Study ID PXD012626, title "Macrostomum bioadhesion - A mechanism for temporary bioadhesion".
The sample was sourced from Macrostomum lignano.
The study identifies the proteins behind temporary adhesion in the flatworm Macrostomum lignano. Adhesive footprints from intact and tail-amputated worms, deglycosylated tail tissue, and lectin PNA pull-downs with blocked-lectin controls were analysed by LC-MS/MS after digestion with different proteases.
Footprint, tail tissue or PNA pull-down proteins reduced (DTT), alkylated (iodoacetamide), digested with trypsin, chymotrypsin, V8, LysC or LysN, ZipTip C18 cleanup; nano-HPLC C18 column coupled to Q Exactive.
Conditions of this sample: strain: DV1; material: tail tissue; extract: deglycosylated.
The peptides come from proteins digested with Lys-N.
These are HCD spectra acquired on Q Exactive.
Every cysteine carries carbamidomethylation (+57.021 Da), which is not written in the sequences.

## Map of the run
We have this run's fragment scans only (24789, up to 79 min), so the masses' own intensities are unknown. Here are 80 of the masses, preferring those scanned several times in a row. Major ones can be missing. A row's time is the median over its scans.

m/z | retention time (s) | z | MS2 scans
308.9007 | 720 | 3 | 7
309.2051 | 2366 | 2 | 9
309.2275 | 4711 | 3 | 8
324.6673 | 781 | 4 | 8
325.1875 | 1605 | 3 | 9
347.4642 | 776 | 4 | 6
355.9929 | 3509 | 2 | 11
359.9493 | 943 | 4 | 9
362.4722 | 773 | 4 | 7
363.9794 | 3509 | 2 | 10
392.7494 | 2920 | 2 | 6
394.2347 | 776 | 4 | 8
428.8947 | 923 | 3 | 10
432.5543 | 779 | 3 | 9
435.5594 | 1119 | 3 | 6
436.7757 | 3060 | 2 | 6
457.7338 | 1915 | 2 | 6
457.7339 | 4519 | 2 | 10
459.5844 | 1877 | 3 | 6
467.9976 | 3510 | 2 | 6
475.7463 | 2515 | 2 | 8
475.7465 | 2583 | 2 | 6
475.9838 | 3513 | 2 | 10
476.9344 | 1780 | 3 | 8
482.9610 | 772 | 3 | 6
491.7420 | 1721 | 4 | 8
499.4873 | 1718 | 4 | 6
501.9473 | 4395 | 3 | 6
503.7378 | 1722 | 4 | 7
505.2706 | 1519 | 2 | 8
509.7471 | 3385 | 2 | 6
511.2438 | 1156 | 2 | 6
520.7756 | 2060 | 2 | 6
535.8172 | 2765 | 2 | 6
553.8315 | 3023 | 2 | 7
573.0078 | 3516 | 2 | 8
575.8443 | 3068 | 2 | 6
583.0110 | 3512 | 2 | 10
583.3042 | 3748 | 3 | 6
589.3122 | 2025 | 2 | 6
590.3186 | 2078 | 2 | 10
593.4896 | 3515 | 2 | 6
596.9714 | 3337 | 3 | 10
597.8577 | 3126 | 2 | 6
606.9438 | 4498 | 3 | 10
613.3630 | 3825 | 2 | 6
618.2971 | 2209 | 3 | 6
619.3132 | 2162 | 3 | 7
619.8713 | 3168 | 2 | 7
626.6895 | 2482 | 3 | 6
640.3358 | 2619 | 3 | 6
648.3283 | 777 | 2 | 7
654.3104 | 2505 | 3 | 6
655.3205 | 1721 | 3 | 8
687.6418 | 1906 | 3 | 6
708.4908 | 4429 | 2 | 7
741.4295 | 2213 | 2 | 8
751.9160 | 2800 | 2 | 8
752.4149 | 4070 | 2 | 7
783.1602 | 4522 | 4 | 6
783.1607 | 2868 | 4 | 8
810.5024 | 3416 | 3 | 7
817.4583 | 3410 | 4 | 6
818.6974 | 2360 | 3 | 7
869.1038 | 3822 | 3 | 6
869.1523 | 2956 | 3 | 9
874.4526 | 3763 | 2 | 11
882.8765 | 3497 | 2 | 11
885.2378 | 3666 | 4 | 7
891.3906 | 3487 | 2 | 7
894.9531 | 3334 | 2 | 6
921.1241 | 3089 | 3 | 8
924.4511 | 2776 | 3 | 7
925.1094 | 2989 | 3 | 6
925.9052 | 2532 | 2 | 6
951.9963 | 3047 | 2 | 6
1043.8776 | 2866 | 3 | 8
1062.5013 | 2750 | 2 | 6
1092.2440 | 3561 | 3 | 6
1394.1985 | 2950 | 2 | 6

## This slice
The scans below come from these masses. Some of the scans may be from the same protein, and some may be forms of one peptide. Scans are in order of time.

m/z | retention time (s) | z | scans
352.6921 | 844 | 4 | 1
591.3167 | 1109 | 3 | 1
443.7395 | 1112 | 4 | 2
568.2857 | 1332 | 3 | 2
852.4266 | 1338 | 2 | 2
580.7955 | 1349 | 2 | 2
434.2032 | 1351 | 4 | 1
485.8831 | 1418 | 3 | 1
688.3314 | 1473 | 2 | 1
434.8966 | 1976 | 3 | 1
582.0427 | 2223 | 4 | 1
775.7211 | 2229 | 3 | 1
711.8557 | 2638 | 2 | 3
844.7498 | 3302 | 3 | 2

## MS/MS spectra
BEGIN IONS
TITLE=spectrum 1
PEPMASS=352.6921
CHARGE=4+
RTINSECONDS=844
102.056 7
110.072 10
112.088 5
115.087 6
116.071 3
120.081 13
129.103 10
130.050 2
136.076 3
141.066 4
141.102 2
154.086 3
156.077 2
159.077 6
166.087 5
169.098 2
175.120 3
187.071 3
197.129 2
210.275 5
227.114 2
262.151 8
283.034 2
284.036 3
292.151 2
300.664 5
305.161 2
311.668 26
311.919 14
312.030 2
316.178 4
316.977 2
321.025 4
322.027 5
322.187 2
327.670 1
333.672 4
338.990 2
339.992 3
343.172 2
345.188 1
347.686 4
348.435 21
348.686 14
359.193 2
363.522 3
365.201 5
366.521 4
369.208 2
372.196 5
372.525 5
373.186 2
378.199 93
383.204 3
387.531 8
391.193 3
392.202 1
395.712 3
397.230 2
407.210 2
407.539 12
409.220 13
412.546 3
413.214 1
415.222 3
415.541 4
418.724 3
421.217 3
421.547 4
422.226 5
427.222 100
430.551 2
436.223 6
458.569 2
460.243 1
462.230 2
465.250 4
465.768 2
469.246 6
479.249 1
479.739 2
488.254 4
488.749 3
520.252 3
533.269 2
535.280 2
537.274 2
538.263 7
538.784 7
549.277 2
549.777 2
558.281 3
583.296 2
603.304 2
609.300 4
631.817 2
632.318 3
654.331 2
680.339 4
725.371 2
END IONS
Proposed sequence: KGERTRAAESRF (very strong)
Protein: Reticulocalbin-3 (A0A1I8IIN6)
Ion assignments: 166.087 -> y1 | 322.187 -> y2 | 409.220 -> y3 | 538.263 -> y4 | 609.300 -> y5 | 680.339 -> y6 | 418.724 -> y7 2+ | 469.246 -> y8 2+ | 365.201 -> y9 3+ | 427.222 -> y11 3+ | 305.161 -> y2-NH3 | 520.252 -> y4-H2O | 460.243 -> y8-H2O 2+ | 538.784 -> y9-NH3 2+ | 603.304 -> y10-NH3 2+ | 631.817 -> y11-NH3 2+ | 169.098 -> b2-NH3 | 348.435 -> p-NH3 4+ | 343.172 -> internal GER | 373.186 -> internal ESR | 102.056 -> immonium E | 112.088 -> immonium R-NH3 | 120.081 -> immonium F | 348.686 -> p-NH3 4+ M+1 | 632.318 -> y11-NH3 2+ M+1

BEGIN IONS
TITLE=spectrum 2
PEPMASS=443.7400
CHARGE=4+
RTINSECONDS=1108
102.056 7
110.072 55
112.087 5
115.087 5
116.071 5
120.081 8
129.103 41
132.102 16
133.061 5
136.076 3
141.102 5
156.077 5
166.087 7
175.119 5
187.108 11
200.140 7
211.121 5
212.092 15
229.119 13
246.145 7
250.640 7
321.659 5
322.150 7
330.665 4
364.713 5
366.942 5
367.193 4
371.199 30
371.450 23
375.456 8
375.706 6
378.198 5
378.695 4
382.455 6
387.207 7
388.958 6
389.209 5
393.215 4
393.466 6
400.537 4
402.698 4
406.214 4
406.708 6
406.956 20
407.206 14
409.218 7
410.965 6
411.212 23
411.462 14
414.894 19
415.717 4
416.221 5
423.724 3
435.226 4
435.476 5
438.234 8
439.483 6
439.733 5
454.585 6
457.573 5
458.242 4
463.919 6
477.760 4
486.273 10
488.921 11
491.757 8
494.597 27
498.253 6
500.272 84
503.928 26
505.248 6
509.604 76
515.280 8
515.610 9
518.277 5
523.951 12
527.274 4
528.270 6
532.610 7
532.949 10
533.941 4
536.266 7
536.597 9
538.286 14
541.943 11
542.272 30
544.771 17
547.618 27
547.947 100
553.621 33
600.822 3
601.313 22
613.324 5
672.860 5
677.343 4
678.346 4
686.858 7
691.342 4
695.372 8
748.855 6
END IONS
Proposed sequence: KGERTRAAESRFHNL (very strong)
Protein: Reticulocalbin-3 (A0A1I8IIN6)
Ion assignments: 132.102 -> y1 | 246.145 -> y2 | 387.207 -> y6 2+ | 600.822 -> y10 2+ | 364.713 -> b6 2+ | 500.272 -> b9 2+ | 414.894 -> b11 3+ | 695.372 -> b12 2+ | 463.919 -> b12 3+ | 509.604 -> b13 3+ | 547.618 -> b14 3+ | 229.119 -> y2-NH3 | 378.198 -> y6-H2O 2+ | 378.695 -> y6-NH3 2+ | 491.757 -> b9-NH3 2+ | 613.324 -> b11-NH3 2+ | 686.858 -> b12-NH3 2+ | 439.483 -> p-NH3 4+ | 528.270 -> internal SRFH | 102.056 -> immonium E | 110.072 -> immonium H | 112.087 -> immonium R-NH3 | 120.081 -> immonium F | 439.733 -> p-NH3 4+ M+1

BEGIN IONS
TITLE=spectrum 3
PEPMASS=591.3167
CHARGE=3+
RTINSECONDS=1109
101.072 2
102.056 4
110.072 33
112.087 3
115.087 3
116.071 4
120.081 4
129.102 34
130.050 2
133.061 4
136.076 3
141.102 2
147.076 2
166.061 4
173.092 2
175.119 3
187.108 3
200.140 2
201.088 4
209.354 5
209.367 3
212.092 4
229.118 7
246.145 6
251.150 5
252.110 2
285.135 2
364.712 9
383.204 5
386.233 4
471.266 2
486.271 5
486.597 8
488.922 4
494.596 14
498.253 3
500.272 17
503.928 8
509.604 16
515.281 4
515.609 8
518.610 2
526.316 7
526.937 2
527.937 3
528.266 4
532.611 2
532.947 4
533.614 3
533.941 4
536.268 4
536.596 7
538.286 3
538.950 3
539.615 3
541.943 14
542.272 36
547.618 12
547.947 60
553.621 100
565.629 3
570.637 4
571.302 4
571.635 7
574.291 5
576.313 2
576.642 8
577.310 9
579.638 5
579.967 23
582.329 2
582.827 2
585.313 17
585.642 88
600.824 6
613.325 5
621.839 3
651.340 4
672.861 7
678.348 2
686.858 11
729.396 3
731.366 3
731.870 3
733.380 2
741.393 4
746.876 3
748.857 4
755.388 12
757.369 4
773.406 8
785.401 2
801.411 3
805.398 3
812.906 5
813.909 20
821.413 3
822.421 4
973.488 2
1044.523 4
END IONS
The same neutral mass as scan 2, in a different charge state and at about the same time. Recurring here: scan 2's b6 2+, b9 2+ and y2.
Proposed sequence: KGERTRAAESRFHNL (very strong)
Protein: Reticulocalbin-3 (A0A1I8IIN6)
Ion assignments: 246.145 -> y2 | 383.204 -> y3 | 773.406 -> y6 | 973.488 -> y8 | 1044.523 -> y9 | 651.340 -> y11 2+ | 729.396 -> y12 2+ | 486.597 -> y12 3+ | 822.421 -> y14 2+ | 471.266 -> b4 | 364.712 -> b6 2+ | 500.272 -> b9 2+ | 621.839 -> b11 2+ | 229.118 -> y2-NH3 | 755.388 -> y6-H2O | 785.401 -> y13-NH3 2+ | 813.909 -> y14-NH3 2+ | 613.325 -> b11-NH3 2+ | 686.858 -> b12-NH3 2+ | 585.313 -> p-H2O 3+ | 585.642 -> p-NH3 3+ | 528.266 -> internal SRFH | 102.056 -> immonium E | 110.072 -> immonium H | 112.087 -> immonium R-NH3 | 120.081 -> immonium F

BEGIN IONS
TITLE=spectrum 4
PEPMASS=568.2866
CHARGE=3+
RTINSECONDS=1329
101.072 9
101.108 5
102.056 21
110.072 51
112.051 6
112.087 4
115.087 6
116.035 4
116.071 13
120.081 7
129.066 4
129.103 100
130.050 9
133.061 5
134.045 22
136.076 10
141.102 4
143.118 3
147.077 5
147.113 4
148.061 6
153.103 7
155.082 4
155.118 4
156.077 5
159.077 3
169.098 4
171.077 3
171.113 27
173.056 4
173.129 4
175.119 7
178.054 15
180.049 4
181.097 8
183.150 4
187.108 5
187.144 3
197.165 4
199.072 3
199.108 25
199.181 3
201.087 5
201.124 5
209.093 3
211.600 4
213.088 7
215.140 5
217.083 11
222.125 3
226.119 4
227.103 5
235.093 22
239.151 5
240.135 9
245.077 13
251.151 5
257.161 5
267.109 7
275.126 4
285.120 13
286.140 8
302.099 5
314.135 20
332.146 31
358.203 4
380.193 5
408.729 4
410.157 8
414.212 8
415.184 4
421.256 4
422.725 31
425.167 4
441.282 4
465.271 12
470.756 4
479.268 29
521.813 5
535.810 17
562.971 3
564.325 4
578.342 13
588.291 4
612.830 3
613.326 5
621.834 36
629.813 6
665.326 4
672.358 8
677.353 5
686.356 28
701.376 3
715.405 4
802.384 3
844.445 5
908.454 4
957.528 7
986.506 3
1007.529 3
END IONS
Proposed sequence: KQAIHHEIIGDEPTD (very strong)
Protein: Reticulocalbin-3 (A0A1I8IIN6)
Ion assignments: 134.045 -> y1 | 235.093 -> y2 | 332.146 -> y3 | 257.161 -> b2 | 441.282 -> b4 | 578.342 -> b5 | 715.405 -> b6 | 358.203 -> b6 2+ | 844.445 -> b7 | 422.725 -> b7 2+ | 957.528 -> b8 | 479.268 -> b8 2+ | 535.810 -> b9 2+ | 564.325 -> b10 2+ | 621.834 -> b11 2+ | 686.356 -> b12 2+ | 116.035 -> y1-H2O | 217.083 -> y2-H2O | 314.135 -> y3-H2O | 239.151 -> b2-H2O | 240.135 -> b2-NH3 | 414.212 -> b7-NH3 2+ | 470.756 -> b8-NH3 2+ | 612.830 -> b11-H2O 2+ | 613.326 -> b11-NH3 2+ | 677.353 -> b12-H2O 2+ | 101.108 -> a1 | 143.118 -> internal IG-CO | 171.113 -> internal IG | 173.056 -> internal GD | 181.097 -> internal PT-H2O | 199.108 -> internal PT | 209.093 -> internal EP-H2O | 227.103 -> internal EP | 245.077 -> internal DE | 251.151 -> internal IH | 267.109 -> internal HE | 275.126 -> internal HH | 286.140 -> internal IGD | 302.099 -> internal GDE | 380.193 -> internal HEI | 415.184 -> internal IGDE | 101.072 -> immonium Q | 102.056 -> immonium E | 110.072 -> immonium H

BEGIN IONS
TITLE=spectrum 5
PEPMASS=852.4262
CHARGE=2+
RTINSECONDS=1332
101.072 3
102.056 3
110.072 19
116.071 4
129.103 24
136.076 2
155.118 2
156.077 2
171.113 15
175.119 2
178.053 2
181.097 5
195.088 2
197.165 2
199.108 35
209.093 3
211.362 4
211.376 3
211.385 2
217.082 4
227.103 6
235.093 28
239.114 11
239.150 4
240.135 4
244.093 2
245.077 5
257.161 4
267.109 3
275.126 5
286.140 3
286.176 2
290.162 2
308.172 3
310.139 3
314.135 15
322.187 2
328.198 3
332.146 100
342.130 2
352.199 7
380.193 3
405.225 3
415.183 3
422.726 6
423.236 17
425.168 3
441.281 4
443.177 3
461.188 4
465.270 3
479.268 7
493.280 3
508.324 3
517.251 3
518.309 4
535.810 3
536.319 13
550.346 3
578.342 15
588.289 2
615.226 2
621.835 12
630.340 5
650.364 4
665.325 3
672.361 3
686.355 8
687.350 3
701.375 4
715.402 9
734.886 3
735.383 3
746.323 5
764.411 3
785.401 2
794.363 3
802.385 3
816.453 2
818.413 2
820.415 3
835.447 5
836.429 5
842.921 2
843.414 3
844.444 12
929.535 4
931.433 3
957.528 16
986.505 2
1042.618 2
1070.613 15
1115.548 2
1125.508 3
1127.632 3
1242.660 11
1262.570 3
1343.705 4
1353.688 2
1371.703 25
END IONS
Proposed sequence: KQAIHHEIIGDEPTD at M+1 (very strong)
Protein: Reticulocalbin-3 (A0A1I8IIN6)
Ion assignments: 235.093 -> y2 | 332.146 -> y3 | 461.188 -> y4 | 746.323 -> y7 | 1125.508 -> y10 | 1262.570 -> y11 | 257.161 -> b2 | 328.198 -> b3 | 441.281 -> b4 | 578.342 -> b5 | 715.402 -> b6 | 844.444 -> b7 | 422.726 -> b7 2+ | 957.528 -> b8 | 479.268 -> b8 2+ | 1070.613 -> b9 | 535.810 -> b9 2+ | 1127.632 -> b10 | 1242.660 -> b11 | 621.835 -> b11 2+ | 1371.703 -> b12 | 686.355 -> b12 2+ | 734.886 -> b13 2+ | 785.401 -> b14 2+ | 217.082 -> y2-H2O | 314.135 -> y3-H2O | 443.177 -> y4-H2O | 615.226 -> y6-H2O | 239.150 -> b2-H2O | 240.135 -> b2-NH3 | 1353.688 -> b12-H2O | 550.346 -> a5 | 816.453 -> a7 | 929.535 -> a8 | 1042.618 -> a9 | 1343.705 -> a12 | 842.921 -> p-H2O 2+ | 843.414 -> p-NH3 2+ | 171.113 -> internal IG | 181.097 -> internal PT-H2O | 199.108 -> internal PT | 209.093 -> internal EP-H2O | 227.103 -> internal EP | 239.114 -> internal HE-CO | 245.077 -> internal DE | 267.109 -> internal HE | 275.126 -> internal HH | 286.140 -> internal IGD | 322.187 -> internal AIH | 342.130 -> internal DEP | 380.193 -> internal HEI | 415.183 -> internal IGDE | 493.280 -> internal HEII | 517.251 -> internal IHHE | 101.072 -> immonium Q | 102.056 -> immonium E | 110.072 -> immonium H | 735.383 -> b13 2+ M+1

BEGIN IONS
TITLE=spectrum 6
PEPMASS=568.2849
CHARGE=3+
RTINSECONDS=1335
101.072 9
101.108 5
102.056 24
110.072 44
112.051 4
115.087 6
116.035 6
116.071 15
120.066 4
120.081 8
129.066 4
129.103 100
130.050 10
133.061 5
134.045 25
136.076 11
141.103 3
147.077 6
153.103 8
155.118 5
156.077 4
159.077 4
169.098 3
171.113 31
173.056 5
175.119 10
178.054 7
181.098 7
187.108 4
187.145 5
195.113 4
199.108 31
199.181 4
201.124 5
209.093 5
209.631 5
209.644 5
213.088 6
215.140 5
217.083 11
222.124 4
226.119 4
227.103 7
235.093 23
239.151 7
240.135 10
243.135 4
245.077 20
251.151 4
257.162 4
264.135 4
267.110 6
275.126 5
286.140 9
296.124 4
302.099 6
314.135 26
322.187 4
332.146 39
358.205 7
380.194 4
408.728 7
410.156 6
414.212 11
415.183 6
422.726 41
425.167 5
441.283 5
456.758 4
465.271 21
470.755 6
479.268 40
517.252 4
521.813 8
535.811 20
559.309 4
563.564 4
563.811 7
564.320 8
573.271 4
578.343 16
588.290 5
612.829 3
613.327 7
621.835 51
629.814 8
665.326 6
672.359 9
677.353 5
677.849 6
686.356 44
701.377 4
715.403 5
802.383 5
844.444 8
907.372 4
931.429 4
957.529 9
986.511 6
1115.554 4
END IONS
The same precursor as scan 4 and at about the same time. Shared peaks include that scan's b8 2+, b9 2+, b10 2+, b11 2+, b12 2+, y1, y2 and y3.
Proposed sequence: KQAIHHEIIGDEPTD (very strong)
Protein: Reticulocalbin-3 (A0A1I8IIN6)
Ion assignments: 134.045 -> y1 | 235.093 -> y2 | 332.146 -> y3 | 257.162 -> b2 | 441.283 -> b4 | 578.343 -> b5 | 715.403 -> b6 | 358.205 -> b6 2+ | 844.444 -> b7 | 422.726 -> b7 2+ | 957.529 -> b8 | 479.268 -> b8 2+ | 535.811 -> b9 2+ | 564.320 -> b10 2+ | 621.835 -> b11 2+ | 686.356 -> b12 2+ | 116.035 -> y1-H2O | 217.083 -> y2-H2O | 314.135 -> y3-H2O | 239.151 -> b2-H2O | 240.135 -> b2-NH3 | 414.212 -> b7-NH3 2+ | 470.755 -> b8-NH3 2+ | 612.829 -> b11-H2O 2+ | 613.327 -> b11-NH3 2+ | 677.353 -> b12-H2O 2+ | 677.849 -> b12-NH3 2+ | 101.108 -> a1 | 171.113 -> internal IG | 173.056 -> internal GD | 181.098 -> internal PT-H2O | 199.108 -> internal PT | 209.093 -> internal EP-H2O | 215.140 -> internal EI-CO | 227.103 -> internal EP | 243.135 -> internal EI | 245.077 -> internal DE | 251.151 -> internal IH | 267.110 -> internal HE | 275.126 -> internal HH | 286.140 -> internal IGD | 302.099 -> internal GDE | 322.187 -> internal AIH | 380.194 -> internal HEI | 415.183 -> internal IGDE | 517.252 -> internal IHHE | 101.072 -> immonium Q | 102.056 -> immonium E | 110.072 -> immonium H

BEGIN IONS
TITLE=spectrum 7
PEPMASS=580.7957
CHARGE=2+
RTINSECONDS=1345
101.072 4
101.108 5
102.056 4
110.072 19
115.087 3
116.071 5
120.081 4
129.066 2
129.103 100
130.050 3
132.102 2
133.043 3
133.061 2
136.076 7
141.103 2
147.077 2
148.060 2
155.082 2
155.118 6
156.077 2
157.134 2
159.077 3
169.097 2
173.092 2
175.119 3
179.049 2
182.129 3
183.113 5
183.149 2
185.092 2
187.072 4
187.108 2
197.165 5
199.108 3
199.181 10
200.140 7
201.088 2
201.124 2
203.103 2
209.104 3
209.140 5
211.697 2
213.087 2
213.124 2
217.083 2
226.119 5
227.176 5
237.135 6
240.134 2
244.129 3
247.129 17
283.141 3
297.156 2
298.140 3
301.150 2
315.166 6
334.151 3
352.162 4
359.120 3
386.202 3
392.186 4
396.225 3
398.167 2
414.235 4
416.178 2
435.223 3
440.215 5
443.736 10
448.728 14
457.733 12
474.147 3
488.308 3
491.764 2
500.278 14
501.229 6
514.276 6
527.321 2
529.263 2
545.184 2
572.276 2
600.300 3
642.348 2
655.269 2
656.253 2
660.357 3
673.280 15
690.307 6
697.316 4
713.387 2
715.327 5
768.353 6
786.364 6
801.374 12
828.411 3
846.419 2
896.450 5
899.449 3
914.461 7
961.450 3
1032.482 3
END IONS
Proposed sequence: KADADGDKLLN[Deamidated] (very strong)
Protein: Reticulocalbin-3 (A0A1I8IIN6)
Ion assignments: 247.129 -> y2 | 488.308 -> y4 | 660.357 -> y6 | 846.419 -> y8 | 961.450 -> y9 | 1032.482 -> y10 | 200.140 -> b2 | 315.166 -> b3 | 386.202 -> b4 | 501.229 -> b5 | 673.280 -> b7 | 801.374 -> b8 | 914.461 -> b9 | 457.733 -> b9 2+ | 514.276 -> b10 2+ | 642.348 -> y6-H2O | 828.411 -> y8-H2O | 182.129 -> b2-H2O | 183.113 -> b2-NH3 | 297.156 -> b3-H2O | 298.140 -> b3-NH3 | 655.269 -> b7-H2O | 656.253 -> b7-NH3 | 392.186 -> b8-H2O 2+ | 896.450 -> b9-H2O | 448.728 -> b9-H2O 2+ | 101.108 -> a1 | 572.276 -> p-NH3 2+ | 301.150 -> internal GDK | 359.120 -> internal DADG | 414.235 -> internal GDKL | 416.178 -> internal DGDK

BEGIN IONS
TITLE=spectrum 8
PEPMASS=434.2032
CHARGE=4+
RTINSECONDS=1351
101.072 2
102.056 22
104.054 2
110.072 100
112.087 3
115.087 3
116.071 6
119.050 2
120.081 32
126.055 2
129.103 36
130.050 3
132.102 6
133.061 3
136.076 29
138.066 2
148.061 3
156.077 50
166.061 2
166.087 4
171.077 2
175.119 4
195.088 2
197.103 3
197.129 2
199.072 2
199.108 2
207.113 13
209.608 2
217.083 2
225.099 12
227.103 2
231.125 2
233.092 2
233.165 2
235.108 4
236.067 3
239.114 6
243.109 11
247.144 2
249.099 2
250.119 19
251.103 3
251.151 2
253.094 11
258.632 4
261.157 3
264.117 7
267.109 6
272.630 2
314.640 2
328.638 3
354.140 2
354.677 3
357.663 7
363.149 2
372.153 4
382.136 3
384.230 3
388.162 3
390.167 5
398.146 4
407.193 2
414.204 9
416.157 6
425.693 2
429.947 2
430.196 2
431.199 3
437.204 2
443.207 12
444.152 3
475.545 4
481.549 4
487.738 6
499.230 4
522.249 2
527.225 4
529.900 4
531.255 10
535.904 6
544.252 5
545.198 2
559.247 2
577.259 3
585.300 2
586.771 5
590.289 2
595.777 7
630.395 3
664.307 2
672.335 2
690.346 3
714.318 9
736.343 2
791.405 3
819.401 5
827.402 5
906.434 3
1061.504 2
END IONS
Proposed sequence: KYDHESFLGREESH (very strong)
Protein: Reticulocalbin-3 (A0A1I8IIN6)
Ion assignments: 156.077 -> y1 | 243.109 -> y2 | 372.153 -> y3 | 251.103 -> y4 2+ | 714.318 -> y6 | 357.663 -> y6 2+ | 827.402 -> y7 | 414.204 -> y7 2+ | 487.738 -> y8 2+ | 1061.504 -> y9 | 531.255 -> y9 2+ | 595.777 -> y10 2+ | 664.307 -> y11 2+ | 443.207 -> y11 3+ | 481.549 -> y12 3+ | 535.904 -> y13 3+ | 407.193 -> b3 | 544.252 -> b4 | 272.630 -> b4 2+ | 138.066 -> y1-H2O | 225.099 -> y2-H2O | 354.140 -> y3-H2O | 522.249 -> y9-H2O 2+ | 586.771 -> y10-H2O 2+ | 390.167 -> b3-NH3 | 527.225 -> b4-NH3 | 264.117 -> b4-NH3 2+ | 328.638 -> b5-NH3 2+ | 429.947 -> p-NH3 4+ | 199.072 -> internal ES-H2O | 207.113 -> internal SF-CO | 217.083 -> internal ES | 235.108 -> internal SF | 239.114 -> internal HE-CO | 249.099 -> internal HE-H2O | 253.094 -> internal DH | 267.109 -> internal HE | 382.136 -> internal DHE | 416.157 -> internal YDH | 545.198 -> internal YDHE | 102.056 -> immonium E | 110.072 -> immonium H | 112.087 -> immonium R-NH3 | 120.081 -> immonium F | 136.076 -> immonium Y | 430.196 -> p-NH3 4+ M+1

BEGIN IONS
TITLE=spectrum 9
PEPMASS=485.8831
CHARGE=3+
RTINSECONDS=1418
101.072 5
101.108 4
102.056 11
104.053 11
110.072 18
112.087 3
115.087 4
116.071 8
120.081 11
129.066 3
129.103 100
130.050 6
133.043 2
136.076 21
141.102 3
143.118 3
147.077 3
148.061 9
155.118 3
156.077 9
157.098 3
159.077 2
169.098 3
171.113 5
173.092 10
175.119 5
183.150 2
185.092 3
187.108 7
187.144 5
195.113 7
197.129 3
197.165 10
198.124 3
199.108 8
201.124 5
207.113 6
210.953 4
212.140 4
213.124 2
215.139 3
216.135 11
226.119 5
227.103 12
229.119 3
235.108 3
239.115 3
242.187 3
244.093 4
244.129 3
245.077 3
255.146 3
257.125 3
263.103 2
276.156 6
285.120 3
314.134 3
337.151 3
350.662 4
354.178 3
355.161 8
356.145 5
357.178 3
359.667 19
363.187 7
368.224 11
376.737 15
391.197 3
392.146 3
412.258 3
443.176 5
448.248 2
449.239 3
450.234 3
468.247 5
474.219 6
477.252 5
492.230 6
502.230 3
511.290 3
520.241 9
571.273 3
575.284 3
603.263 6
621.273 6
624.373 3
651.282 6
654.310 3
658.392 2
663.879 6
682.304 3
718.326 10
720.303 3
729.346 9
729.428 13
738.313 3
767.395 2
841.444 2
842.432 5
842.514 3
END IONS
Proposed sequence: KFDEMSPEESKE (strong)
Protein: Reticulocalbin-3 (A0A1I8IIN6)
Ion assignments: 148.061 -> y1 | 276.156 -> y2 | 363.187 -> y3 | 492.230 -> y4 | 621.273 -> y5 | 718.326 -> y6 | 359.667 -> y6 2+ | 391.197 -> b3 | 520.241 -> b4 | 651.282 -> b5 | 738.313 -> b6 | 130.050 -> y1-H2O | 173.092 -> y3-H2O 2+ | 474.219 -> y4-H2O | 603.263 -> y5-H2O | 350.662 -> y6-H2O 2+ | 502.230 -> b4-H2O | 720.303 -> b6-H2O | 101.108 -> a1 | 314.134 -> internal SPE | 356.145 -> internal PEE | 392.146 -> internal FDE | 443.176 -> internal SPEE | 571.273 -> internal PEESK | 102.056 -> immonium E | 104.053 -> immonium M | 120.081 -> immonium F

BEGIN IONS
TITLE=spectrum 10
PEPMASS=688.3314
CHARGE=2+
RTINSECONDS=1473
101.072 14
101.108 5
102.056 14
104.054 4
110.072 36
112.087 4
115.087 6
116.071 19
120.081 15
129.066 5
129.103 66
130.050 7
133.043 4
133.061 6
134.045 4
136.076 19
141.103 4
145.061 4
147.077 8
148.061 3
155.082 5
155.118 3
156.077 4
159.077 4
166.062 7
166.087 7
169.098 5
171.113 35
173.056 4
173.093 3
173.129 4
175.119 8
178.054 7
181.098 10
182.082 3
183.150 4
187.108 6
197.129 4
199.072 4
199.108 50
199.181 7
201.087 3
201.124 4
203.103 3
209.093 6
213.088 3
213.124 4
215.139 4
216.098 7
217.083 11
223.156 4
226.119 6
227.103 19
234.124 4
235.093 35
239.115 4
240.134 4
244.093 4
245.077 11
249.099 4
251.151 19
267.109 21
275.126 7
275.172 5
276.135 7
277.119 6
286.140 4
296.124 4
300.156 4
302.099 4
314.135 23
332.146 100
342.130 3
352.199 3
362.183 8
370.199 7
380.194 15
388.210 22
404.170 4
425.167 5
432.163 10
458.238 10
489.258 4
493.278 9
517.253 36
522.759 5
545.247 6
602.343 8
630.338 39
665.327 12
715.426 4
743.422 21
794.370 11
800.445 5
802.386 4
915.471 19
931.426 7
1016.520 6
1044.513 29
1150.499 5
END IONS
Against scan 6, this peptide measures about 327.18 Da lighter. The peaks in common include scan 6's y1, y2 and y3. Moved by the same mass, divided by the ion's charge: that scan's b5 to 251.151 (b2 here), b6 to 388.210 (b3 here), b7 to 517.253 (b4 here), b8 to 630.338 (b5 here), b11 2+ to 458.238 (b8 2+ here).
Proposed sequence: IHHEIIGDEPTD (very strong)
Protein: Reticulocalbin-3 (A0A1I8IIN6)
Ion assignments: 134.045 -> y1 | 235.093 -> y2 | 332.146 -> y3 | 251.151 -> b2 | 388.210 -> b3 | 517.253 -> b4 | 630.338 -> b5 | 743.422 -> b6 | 800.445 -> b7 | 915.471 -> b8 | 458.238 -> b8 2+ | 1044.513 -> b9 | 522.759 -> b9 2+ | 217.083 -> y2-H2O | 314.135 -> y3-H2O | 370.199 -> b3-H2O | 223.156 -> a2 | 489.258 -> a4 | 602.343 -> a5 | 715.426 -> a6 | 1016.520 -> a9 | 286.140 -> internal IGD | 302.099 -> internal GDE | 342.130 -> internal DEP | 362.183 -> internal HEI-H2O | 380.194 -> internal HEI | 404.170 -> internal HHE | 493.278 -> internal HEII | 102.056 -> immonium E | 110.072 -> immonium H

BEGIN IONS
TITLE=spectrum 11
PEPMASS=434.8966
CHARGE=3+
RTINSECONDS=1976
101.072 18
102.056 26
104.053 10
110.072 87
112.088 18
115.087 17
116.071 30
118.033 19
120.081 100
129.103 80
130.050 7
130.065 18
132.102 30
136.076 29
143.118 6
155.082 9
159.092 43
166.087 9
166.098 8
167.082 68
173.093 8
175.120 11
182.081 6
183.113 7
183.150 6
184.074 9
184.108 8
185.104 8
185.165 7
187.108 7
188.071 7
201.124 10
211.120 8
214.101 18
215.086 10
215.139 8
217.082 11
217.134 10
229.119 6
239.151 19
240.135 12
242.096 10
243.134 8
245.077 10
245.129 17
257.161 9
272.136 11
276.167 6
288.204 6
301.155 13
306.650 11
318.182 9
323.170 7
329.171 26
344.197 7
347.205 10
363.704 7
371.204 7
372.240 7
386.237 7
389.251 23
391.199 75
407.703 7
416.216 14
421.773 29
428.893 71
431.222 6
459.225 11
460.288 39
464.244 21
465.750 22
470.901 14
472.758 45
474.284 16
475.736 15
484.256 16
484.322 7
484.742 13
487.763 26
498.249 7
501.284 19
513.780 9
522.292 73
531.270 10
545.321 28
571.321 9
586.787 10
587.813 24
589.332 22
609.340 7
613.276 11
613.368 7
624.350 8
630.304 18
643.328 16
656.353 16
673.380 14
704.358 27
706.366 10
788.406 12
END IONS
Proposed sequence: QMVRDQARWL (very strong)
Protein: Reticulocalbin-3 (A0A1I8IIN6)
Ion assignments: 132.102 -> y1 | 318.182 -> y2 | 474.284 -> y3 | 545.321 -> y4 | 673.380 -> y5 | 788.406 -> y6 | 472.758 -> y7 2+ | 522.292 -> y8 2+ | 587.813 -> y9 2+ | 630.304 -> b5 | 656.353 -> y5-NH3 | 464.244 -> y7-NH3 2+ | 513.780 -> y8-NH3 2+ | 242.096 -> b2-H2O | 498.249 -> b4-NH3 | 613.276 -> b5-NH3 | 306.650 -> b5-H2O 2+ | 484.742 -> b8-NH3 2+ | 101.072 -> a1 | 428.893 -> p-H2O 3+ | 371.204 -> internal VRD | 104.053 -> immonium M | 112.088 -> immonium R-NH3 | 159.092 -> immonium W

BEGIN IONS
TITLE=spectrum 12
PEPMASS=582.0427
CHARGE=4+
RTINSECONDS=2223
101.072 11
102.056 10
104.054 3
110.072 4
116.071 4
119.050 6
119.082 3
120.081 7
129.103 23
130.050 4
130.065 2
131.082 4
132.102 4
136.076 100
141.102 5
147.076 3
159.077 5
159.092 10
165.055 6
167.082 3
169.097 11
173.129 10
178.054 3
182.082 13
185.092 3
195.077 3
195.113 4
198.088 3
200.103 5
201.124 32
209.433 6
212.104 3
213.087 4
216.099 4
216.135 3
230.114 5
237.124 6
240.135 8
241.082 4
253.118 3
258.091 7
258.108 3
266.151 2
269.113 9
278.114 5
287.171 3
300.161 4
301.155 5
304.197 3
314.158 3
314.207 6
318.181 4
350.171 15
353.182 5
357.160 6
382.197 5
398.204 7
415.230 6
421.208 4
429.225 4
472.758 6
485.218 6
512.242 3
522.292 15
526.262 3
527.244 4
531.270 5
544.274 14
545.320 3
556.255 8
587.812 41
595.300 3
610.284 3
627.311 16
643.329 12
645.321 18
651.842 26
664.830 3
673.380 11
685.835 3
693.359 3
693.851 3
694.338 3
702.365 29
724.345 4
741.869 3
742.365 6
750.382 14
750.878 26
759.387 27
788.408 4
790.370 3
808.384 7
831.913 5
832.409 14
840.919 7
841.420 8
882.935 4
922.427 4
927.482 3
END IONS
Relative to scan 11, this peptide measures about 1022.47 Da heavier. Recurring here: scan 11's y1, y2, y4, y5, y6, y7 2+, y8 2+ and y9 2+.
Proposed sequence: KSAQETYNTQMVRDQARWL (very strong)
Protein: Reticulocalbin-3 (A0A1I8IIN6)
Ion assignments: 132.102 -> y1 | 318.181 -> y2 | 545.320 -> y4 | 673.380 -> y5 | 788.408 -> y6 | 472.758 -> y7 2+ | 522.292 -> y8 2+ | 587.812 -> y9 2+ | 651.842 -> y10 2+ | 702.365 -> y11 2+ | 759.387 -> y12 2+ | 840.919 -> y13 2+ | 216.135 -> b2 | 287.171 -> b3 | 415.230 -> b4 | 544.274 -> b5 | 645.321 -> b6 | 808.384 -> b7 | 922.427 -> b8 | 512.242 -> b9 2+ | 927.482 -> y7-NH3 | 643.329 -> y10-NH3 2+ | 693.359 -> y11-H2O 2+ | 693.851 -> y11-NH3 2+ | 750.382 -> y12-H2O 2+ | 750.878 -> y12-NH3 2+ | 831.913 -> y13-H2O 2+ | 832.409 -> y13-NH3 2+ | 882.935 -> y14-NH3 2+ | 398.204 -> b4-NH3 | 526.262 -> b5-H2O | 527.244 -> b5-NH3 | 627.311 -> b6-H2O | 314.158 -> b6-H2O 2+ | 790.370 -> b7-H2O | 131.082 -> internal SA-CO | 159.077 -> internal SA | 198.088 -> internal NT-H2O | 200.103 -> internal AQ | 212.104 -> internal TQ-H2O | 216.099 -> internal NT | 230.114 -> internal TQ | 258.108 -> internal QE | 278.114 -> internal YN | 101.072 -> immonium Q | 102.056 -> immonium E | 104.054 -> immonium M | 136.076 -> immonium Y | 159.092 -> immonium W | 841.420 -> y13 2+ M+1

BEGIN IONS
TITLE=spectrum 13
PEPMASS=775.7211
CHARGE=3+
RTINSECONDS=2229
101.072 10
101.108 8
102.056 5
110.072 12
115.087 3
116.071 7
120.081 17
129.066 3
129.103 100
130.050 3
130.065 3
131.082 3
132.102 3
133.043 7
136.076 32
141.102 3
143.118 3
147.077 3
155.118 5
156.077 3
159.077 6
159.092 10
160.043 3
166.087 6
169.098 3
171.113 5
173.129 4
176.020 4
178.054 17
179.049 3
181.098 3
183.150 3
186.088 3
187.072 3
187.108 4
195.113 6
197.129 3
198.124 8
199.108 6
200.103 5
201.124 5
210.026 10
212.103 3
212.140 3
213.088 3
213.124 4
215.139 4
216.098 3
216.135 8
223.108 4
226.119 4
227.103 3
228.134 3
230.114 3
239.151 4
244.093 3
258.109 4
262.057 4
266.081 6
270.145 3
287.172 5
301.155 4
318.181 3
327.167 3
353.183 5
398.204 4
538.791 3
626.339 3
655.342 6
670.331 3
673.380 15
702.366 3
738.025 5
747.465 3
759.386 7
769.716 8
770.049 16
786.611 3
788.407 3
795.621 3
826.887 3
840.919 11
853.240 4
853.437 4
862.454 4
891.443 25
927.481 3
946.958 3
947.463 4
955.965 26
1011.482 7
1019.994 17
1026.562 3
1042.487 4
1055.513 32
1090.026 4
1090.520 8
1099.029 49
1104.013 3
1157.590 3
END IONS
Same neutral mass as scan 12, at another charge and at about the same time. The peaks in common include scan 12's b3, y1, y2, y5, y6, y11 2+, y12 2+ and y13 2+.
Proposed sequence: KSAQETYNTQMVRDQARWL (very strong)
Protein: Reticulocalbin-3 (A0A1I8IIN6)
Ion assignments: 132.102 -> y1 | 318.181 -> y2 | 673.380 -> y5 | 788.407 -> y6 | 702.366 -> y11 2+ | 759.386 -> y12 2+ | 840.919 -> y13 2+ | 891.443 -> y14 2+ | 955.965 -> y15 2+ | 1019.994 -> y16 2+ | 1055.513 -> y17 2+ | 1099.029 -> y18 2+ | 216.135 -> b2 | 287.172 -> b3 | 826.887 -> b14 2+ | 927.481 -> y7-NH3 | 1157.590 -> y9-NH3 | 946.958 -> y15-H2O 2+ | 1011.482 -> y16-NH3 2+ | 1090.026 -> y18-H2O 2+ | 1090.520 -> y18-NH3 2+ | 198.124 -> b2-H2O | 199.108 -> b2-NH3 | 270.145 -> b3-NH3 | 398.204 -> b4-NH3 | 101.108 -> a1 | 769.716 -> p-H2O 3+ | 770.049 -> p-NH3 3+ | 131.082 -> internal SA-CO | 159.077 -> internal SA | 200.103 -> internal AQ | 212.103 -> internal TQ-H2O | 216.098 -> internal NT | 230.114 -> internal TQ | 244.093 -> internal DQ | 258.109 -> internal QE | 101.072 -> immonium Q | 102.056 -> immonium E | 136.076 -> immonium Y | 159.092 -> immonium W | 947.463 -> y15-H2O 2+ M+1

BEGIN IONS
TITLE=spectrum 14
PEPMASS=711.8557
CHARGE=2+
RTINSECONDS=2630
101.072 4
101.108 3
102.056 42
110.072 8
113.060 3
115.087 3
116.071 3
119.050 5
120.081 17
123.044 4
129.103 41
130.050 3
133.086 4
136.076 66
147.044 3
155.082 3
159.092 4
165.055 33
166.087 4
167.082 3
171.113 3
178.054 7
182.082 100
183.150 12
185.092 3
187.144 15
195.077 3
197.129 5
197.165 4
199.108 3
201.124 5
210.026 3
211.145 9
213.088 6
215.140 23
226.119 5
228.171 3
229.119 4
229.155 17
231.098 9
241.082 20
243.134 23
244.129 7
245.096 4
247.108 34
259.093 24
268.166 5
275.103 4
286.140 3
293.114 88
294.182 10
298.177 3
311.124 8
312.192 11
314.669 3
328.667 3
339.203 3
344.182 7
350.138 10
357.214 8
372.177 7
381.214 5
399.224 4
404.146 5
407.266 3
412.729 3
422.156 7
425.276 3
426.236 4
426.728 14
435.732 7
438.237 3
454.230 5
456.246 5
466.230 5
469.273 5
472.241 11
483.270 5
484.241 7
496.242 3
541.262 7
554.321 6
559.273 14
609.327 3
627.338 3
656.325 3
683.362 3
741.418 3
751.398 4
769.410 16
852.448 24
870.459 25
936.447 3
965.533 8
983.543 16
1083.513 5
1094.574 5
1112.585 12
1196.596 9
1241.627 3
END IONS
Proposed sequence: KDLDSPLTLEEY (very strong)
Protein: Reticulocalbin-3 (A0A1I8IIN6)
Ion assignments: 182.082 -> y1 | 311.124 -> y2 | 244.129 -> b2 | 357.214 -> b3 | 472.241 -> b4 | 559.273 -> b5 | 656.325 -> b6 | 328.667 -> b6 2+ | 769.410 -> b7 | 870.459 -> b8 | 435.732 -> b8 2+ | 983.543 -> b9 | 1112.585 -> b10 | 1241.627 -> b11 | 293.114 -> y2-H2O | 422.156 -> y3-H2O | 226.119 -> b2-H2O | 339.203 -> b3-H2O | 454.230 -> b4-H2O | 541.262 -> b5-H2O | 751.398 -> b7-H2O | 852.448 -> b8-H2O | 426.728 -> b8-H2O 2+ | 965.533 -> b9-H2O | 483.270 -> b9-H2O 2+ | 1094.574 -> b10-H2O | 101.108 -> a1 | 741.418 -> a7 | 167.082 -> internal SP-H2O | 183.150 -> internal PL-CO | 185.092 -> internal SP | 187.144 -> internal LT-CO | 197.129 -> internal LT-H2O | 201.124 -> internal DL-CO | 211.145 -> internal PL | 215.140 -> internal LT | 229.119 -> internal DL | 231.098 -> internal EE-CO | 241.082 -> internal EE-H2O | 243.134 -> internal LE | 259.093 -> internal EE | 294.182 -> internal PLT-H2O | 298.177 -> internal SPL | 312.192 -> internal PLT | 344.182 -> internal TLE | 372.177 -> internal LEE | 399.224 -> internal SPLT | 425.276 -> internal PLTL | 554.321 -> internal PLTLE | 683.362 -> internal PLTLEE | 102.056 -> immonium E | 136.076 -> immonium Y

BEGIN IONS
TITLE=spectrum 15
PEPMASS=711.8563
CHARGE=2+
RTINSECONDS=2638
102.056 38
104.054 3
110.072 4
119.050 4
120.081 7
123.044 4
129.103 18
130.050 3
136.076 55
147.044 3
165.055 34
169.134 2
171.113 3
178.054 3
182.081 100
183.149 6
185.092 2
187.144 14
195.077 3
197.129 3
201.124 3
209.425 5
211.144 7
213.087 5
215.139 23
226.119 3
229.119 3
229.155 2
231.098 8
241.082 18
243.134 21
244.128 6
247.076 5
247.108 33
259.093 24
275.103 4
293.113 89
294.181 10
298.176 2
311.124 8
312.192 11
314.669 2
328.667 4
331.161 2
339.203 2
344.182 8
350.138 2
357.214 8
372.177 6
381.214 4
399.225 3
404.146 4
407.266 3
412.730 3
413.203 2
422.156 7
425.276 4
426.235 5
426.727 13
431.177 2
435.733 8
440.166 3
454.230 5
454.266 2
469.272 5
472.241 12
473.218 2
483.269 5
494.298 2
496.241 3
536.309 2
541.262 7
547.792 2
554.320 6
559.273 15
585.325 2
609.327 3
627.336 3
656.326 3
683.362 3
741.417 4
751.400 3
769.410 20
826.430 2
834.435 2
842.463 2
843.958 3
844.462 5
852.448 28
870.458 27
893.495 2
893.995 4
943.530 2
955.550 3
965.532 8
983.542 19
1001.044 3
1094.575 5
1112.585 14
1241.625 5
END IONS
The same precursor as scan 14 and at about the same time. Recurring here: scan 14's b7, b8, b8 2+, b9, b10, b11, y1 and y2.
Proposed sequence: KDLDSPLTLEEY (very strong)
Protein: Reticulocalbin-3 (A0A1I8IIN6)
Ion assignments: 182.081 -> y1 | 311.124 -> y2 | 440.166 -> y3 | 244.128 -> b2 | 357.214 -> b3 | 472.241 -> b4 | 559.273 -> b5 | 656.326 -> b6 | 328.667 -> b6 2+ | 769.410 -> b7 | 870.458 -> b8 | 435.733 -> b8 2+ | 983.542 -> b9 | 1112.585 -> b10 | 1241.625 -> b11 | 293.113 -> y2-H2O | 422.156 -> y3-H2O | 226.119 -> b2-H2O | 339.203 -> b3-H2O | 454.230 -> b4-H2O | 541.262 -> b5-H2O | 751.400 -> b7-H2O | 852.448 -> b8-H2O | 426.727 -> b8-H2O 2+ | 965.532 -> b9-H2O | 483.269 -> b9-H2O 2+ | 1094.575 -> b10-H2O | 547.792 -> b10-H2O 2+ | 741.417 -> a7 | 842.463 -> a8 | 955.550 -> a9 | 183.149 -> internal PL-CO | 185.092 -> internal SP | 187.144 -> internal LT-CO | 197.129 -> internal LT-H2O | 201.124 -> internal DL-CO | 211.144 -> internal PL | 215.139 -> internal LT | 229.119 -> internal DL | 231.098 -> internal EE-CO | 241.082 -> internal EE-H2O | 243.134 -> internal LE | 259.093 -> internal EE | 294.181 -> internal PLT-H2O | 298.176 -> internal SPL | 312.192 -> internal PLT | 344.182 -> internal TLE | 372.177 -> internal LEE | 399.225 -> internal SPLT | 413.203 -> internal LDSP | 425.276 -> internal PLTL | 431.177 -> internal DLDS | 554.320 -> internal PLTLE | 683.362 -> internal PLTLEE | 102.056 -> immonium E | 136.076 -> immonium Y

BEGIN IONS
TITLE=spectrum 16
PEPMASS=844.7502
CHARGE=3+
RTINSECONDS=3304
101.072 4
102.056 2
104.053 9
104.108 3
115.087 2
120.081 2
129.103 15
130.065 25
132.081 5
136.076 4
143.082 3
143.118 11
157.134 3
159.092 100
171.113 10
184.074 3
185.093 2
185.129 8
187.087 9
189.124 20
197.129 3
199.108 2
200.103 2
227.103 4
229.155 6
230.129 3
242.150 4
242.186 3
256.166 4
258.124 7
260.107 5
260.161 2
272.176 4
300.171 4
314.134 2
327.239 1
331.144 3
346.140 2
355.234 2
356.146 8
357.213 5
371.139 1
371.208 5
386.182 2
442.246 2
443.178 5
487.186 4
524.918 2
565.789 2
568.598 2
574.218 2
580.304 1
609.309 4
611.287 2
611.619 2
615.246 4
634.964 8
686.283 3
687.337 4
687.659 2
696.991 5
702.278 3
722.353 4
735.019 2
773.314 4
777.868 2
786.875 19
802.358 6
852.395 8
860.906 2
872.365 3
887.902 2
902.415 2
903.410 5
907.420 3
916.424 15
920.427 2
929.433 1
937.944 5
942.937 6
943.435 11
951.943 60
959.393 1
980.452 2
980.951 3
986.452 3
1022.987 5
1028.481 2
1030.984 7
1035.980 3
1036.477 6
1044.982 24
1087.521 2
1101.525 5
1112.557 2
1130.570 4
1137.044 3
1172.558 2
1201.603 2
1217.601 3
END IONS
Proposed sequence: KIDTNN[Deamidated]DTKVSPEEMQAWLAAVA (weak); or KIDTN[Deamidated]NDTKVSPEEMQAWLAAVA (weak)
The site of the modification is ambiguous.
Protein: Reticulocalbin-3 (A0A1I8IIN6)
Ion assignments under the best match: 189.124 -> y2 | 260.161 -> y3 | 242.186 -> b2 | 357.213 -> b3 | 687.337 -> b6 | 802.358 -> b7 | 903.410 -> b8 | 1130.570 -> b10 | 565.789 -> b10 2+ | 1217.601 -> b11 | 609.309 -> b11 2+ | 722.353 -> b13 2+ | 786.875 -> b14 2+ | 852.395 -> b15 2+ | 916.424 -> b16 2+ | 951.943 -> b17 2+ | 1044.982 -> b18 2+ | 1101.525 -> b19 2+ | 1137.044 -> b20 2+ | 1172.558 -> b21 2+ | 171.113 -> y2-H2O | 242.150 -> y3-H2O | 1112.557 -> b10-H2O | 777.868 -> b14-H2O 2+ | 907.420 -> b16-H2O 2+ | 942.937 -> b17-H2O 2+ | 943.435 -> b17-NH3 2+ | 1035.980 -> b18-H2O 2+ | 1036.477 -> b18-NH3 2+ | 115.087 -> internal AA-CO | 143.082 -> internal AA | 157.134 -> internal LA-CO | 185.093 -> internal SP | 185.129 -> internal LA | 199.108 -> internal PE-CO | 200.103 -> internal QA | 227.103 -> internal PE | 230.129 -> internal AW-CO | 256.166 -> internal LAA | 258.124 -> internal AW | 260.107 -> internal MQ | 272.176 -> internal WL-CO | 300.171 -> internal WL | 314.134 -> internal SPE | 331.144 -> internal MQA | 355.234 -> internal LAAV | 356.146 -> internal PEE | 371.208 -> internal AWL | 386.182 -> internal QAW | 442.246 -> internal AWLA | 443.178 -> internal SPEE | 487.186 -> internal PEEM | 615.246 -> internal PEEMQ | 686.283 -> internal PEEMQA | 101.072 -> immonium Q | 102.056 -> immonium E | 104.053 -> immonium M | 159.092 -> immonium W

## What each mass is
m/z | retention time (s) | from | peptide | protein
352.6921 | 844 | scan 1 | KGERTRAAESRF | Reticulocalbin-3 (A0A1I8IIN6)
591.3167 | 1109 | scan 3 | KGERTRAAESRFHNL | Reticulocalbin-3 (A0A1I8IIN6)
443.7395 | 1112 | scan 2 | KGERTRAAESRFHNL | Reticulocalbin-3 (A0A1I8IIN6)
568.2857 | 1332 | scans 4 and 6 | KQAIHHEIIGDEPTD | Reticulocalbin-3 (A0A1I8IIN6)
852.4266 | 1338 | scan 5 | KQAIHHEIIGDEPTD at M+1 | Reticulocalbin-3 (A0A1I8IIN6)
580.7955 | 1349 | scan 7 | KADADGDKLLN[Deamidated] | Reticulocalbin-3 (A0A1I8IIN6)
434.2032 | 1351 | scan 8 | KYDHESFLGREESH | Reticulocalbin-3 (A0A1I8IIN6)
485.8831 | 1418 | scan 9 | KFDEMSPEESKE | Reticulocalbin-3 (A0A1I8IIN6)
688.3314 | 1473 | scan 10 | IHHEIIGDEPTD | Reticulocalbin-3 (A0A1I8IIN6)
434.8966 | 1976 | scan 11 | QMVRDQARWL | Reticulocalbin-3 (A0A1I8IIN6)
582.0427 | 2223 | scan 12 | KSAQETYNTQMVRDQARWL | Reticulocalbin-3 (A0A1I8IIN6)
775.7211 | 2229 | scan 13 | KSAQETYNTQMVRDQARWL | Reticulocalbin-3 (A0A1I8IIN6)
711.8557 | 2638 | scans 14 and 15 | KDLDSPLTLEEY | Reticulocalbin-3 (A0A1I8IIN6)
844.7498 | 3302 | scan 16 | KIDTNN[Deamidated]DTKVSPEEMQAWLAAVA (site uncertain) | Reticulocalbin-3 (A0A1I8IIN6)

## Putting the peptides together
- Scans 1, 2, 3, 4, 5, 6, 7, 8, 9, 10, 11, 12, 13, 14, 15 and 16: 11 peptides of Reticulocalbin-3 (A0A1I8IIN6). These scans cover residues 106-131, 139-176 and 183-239 of its 386 residues.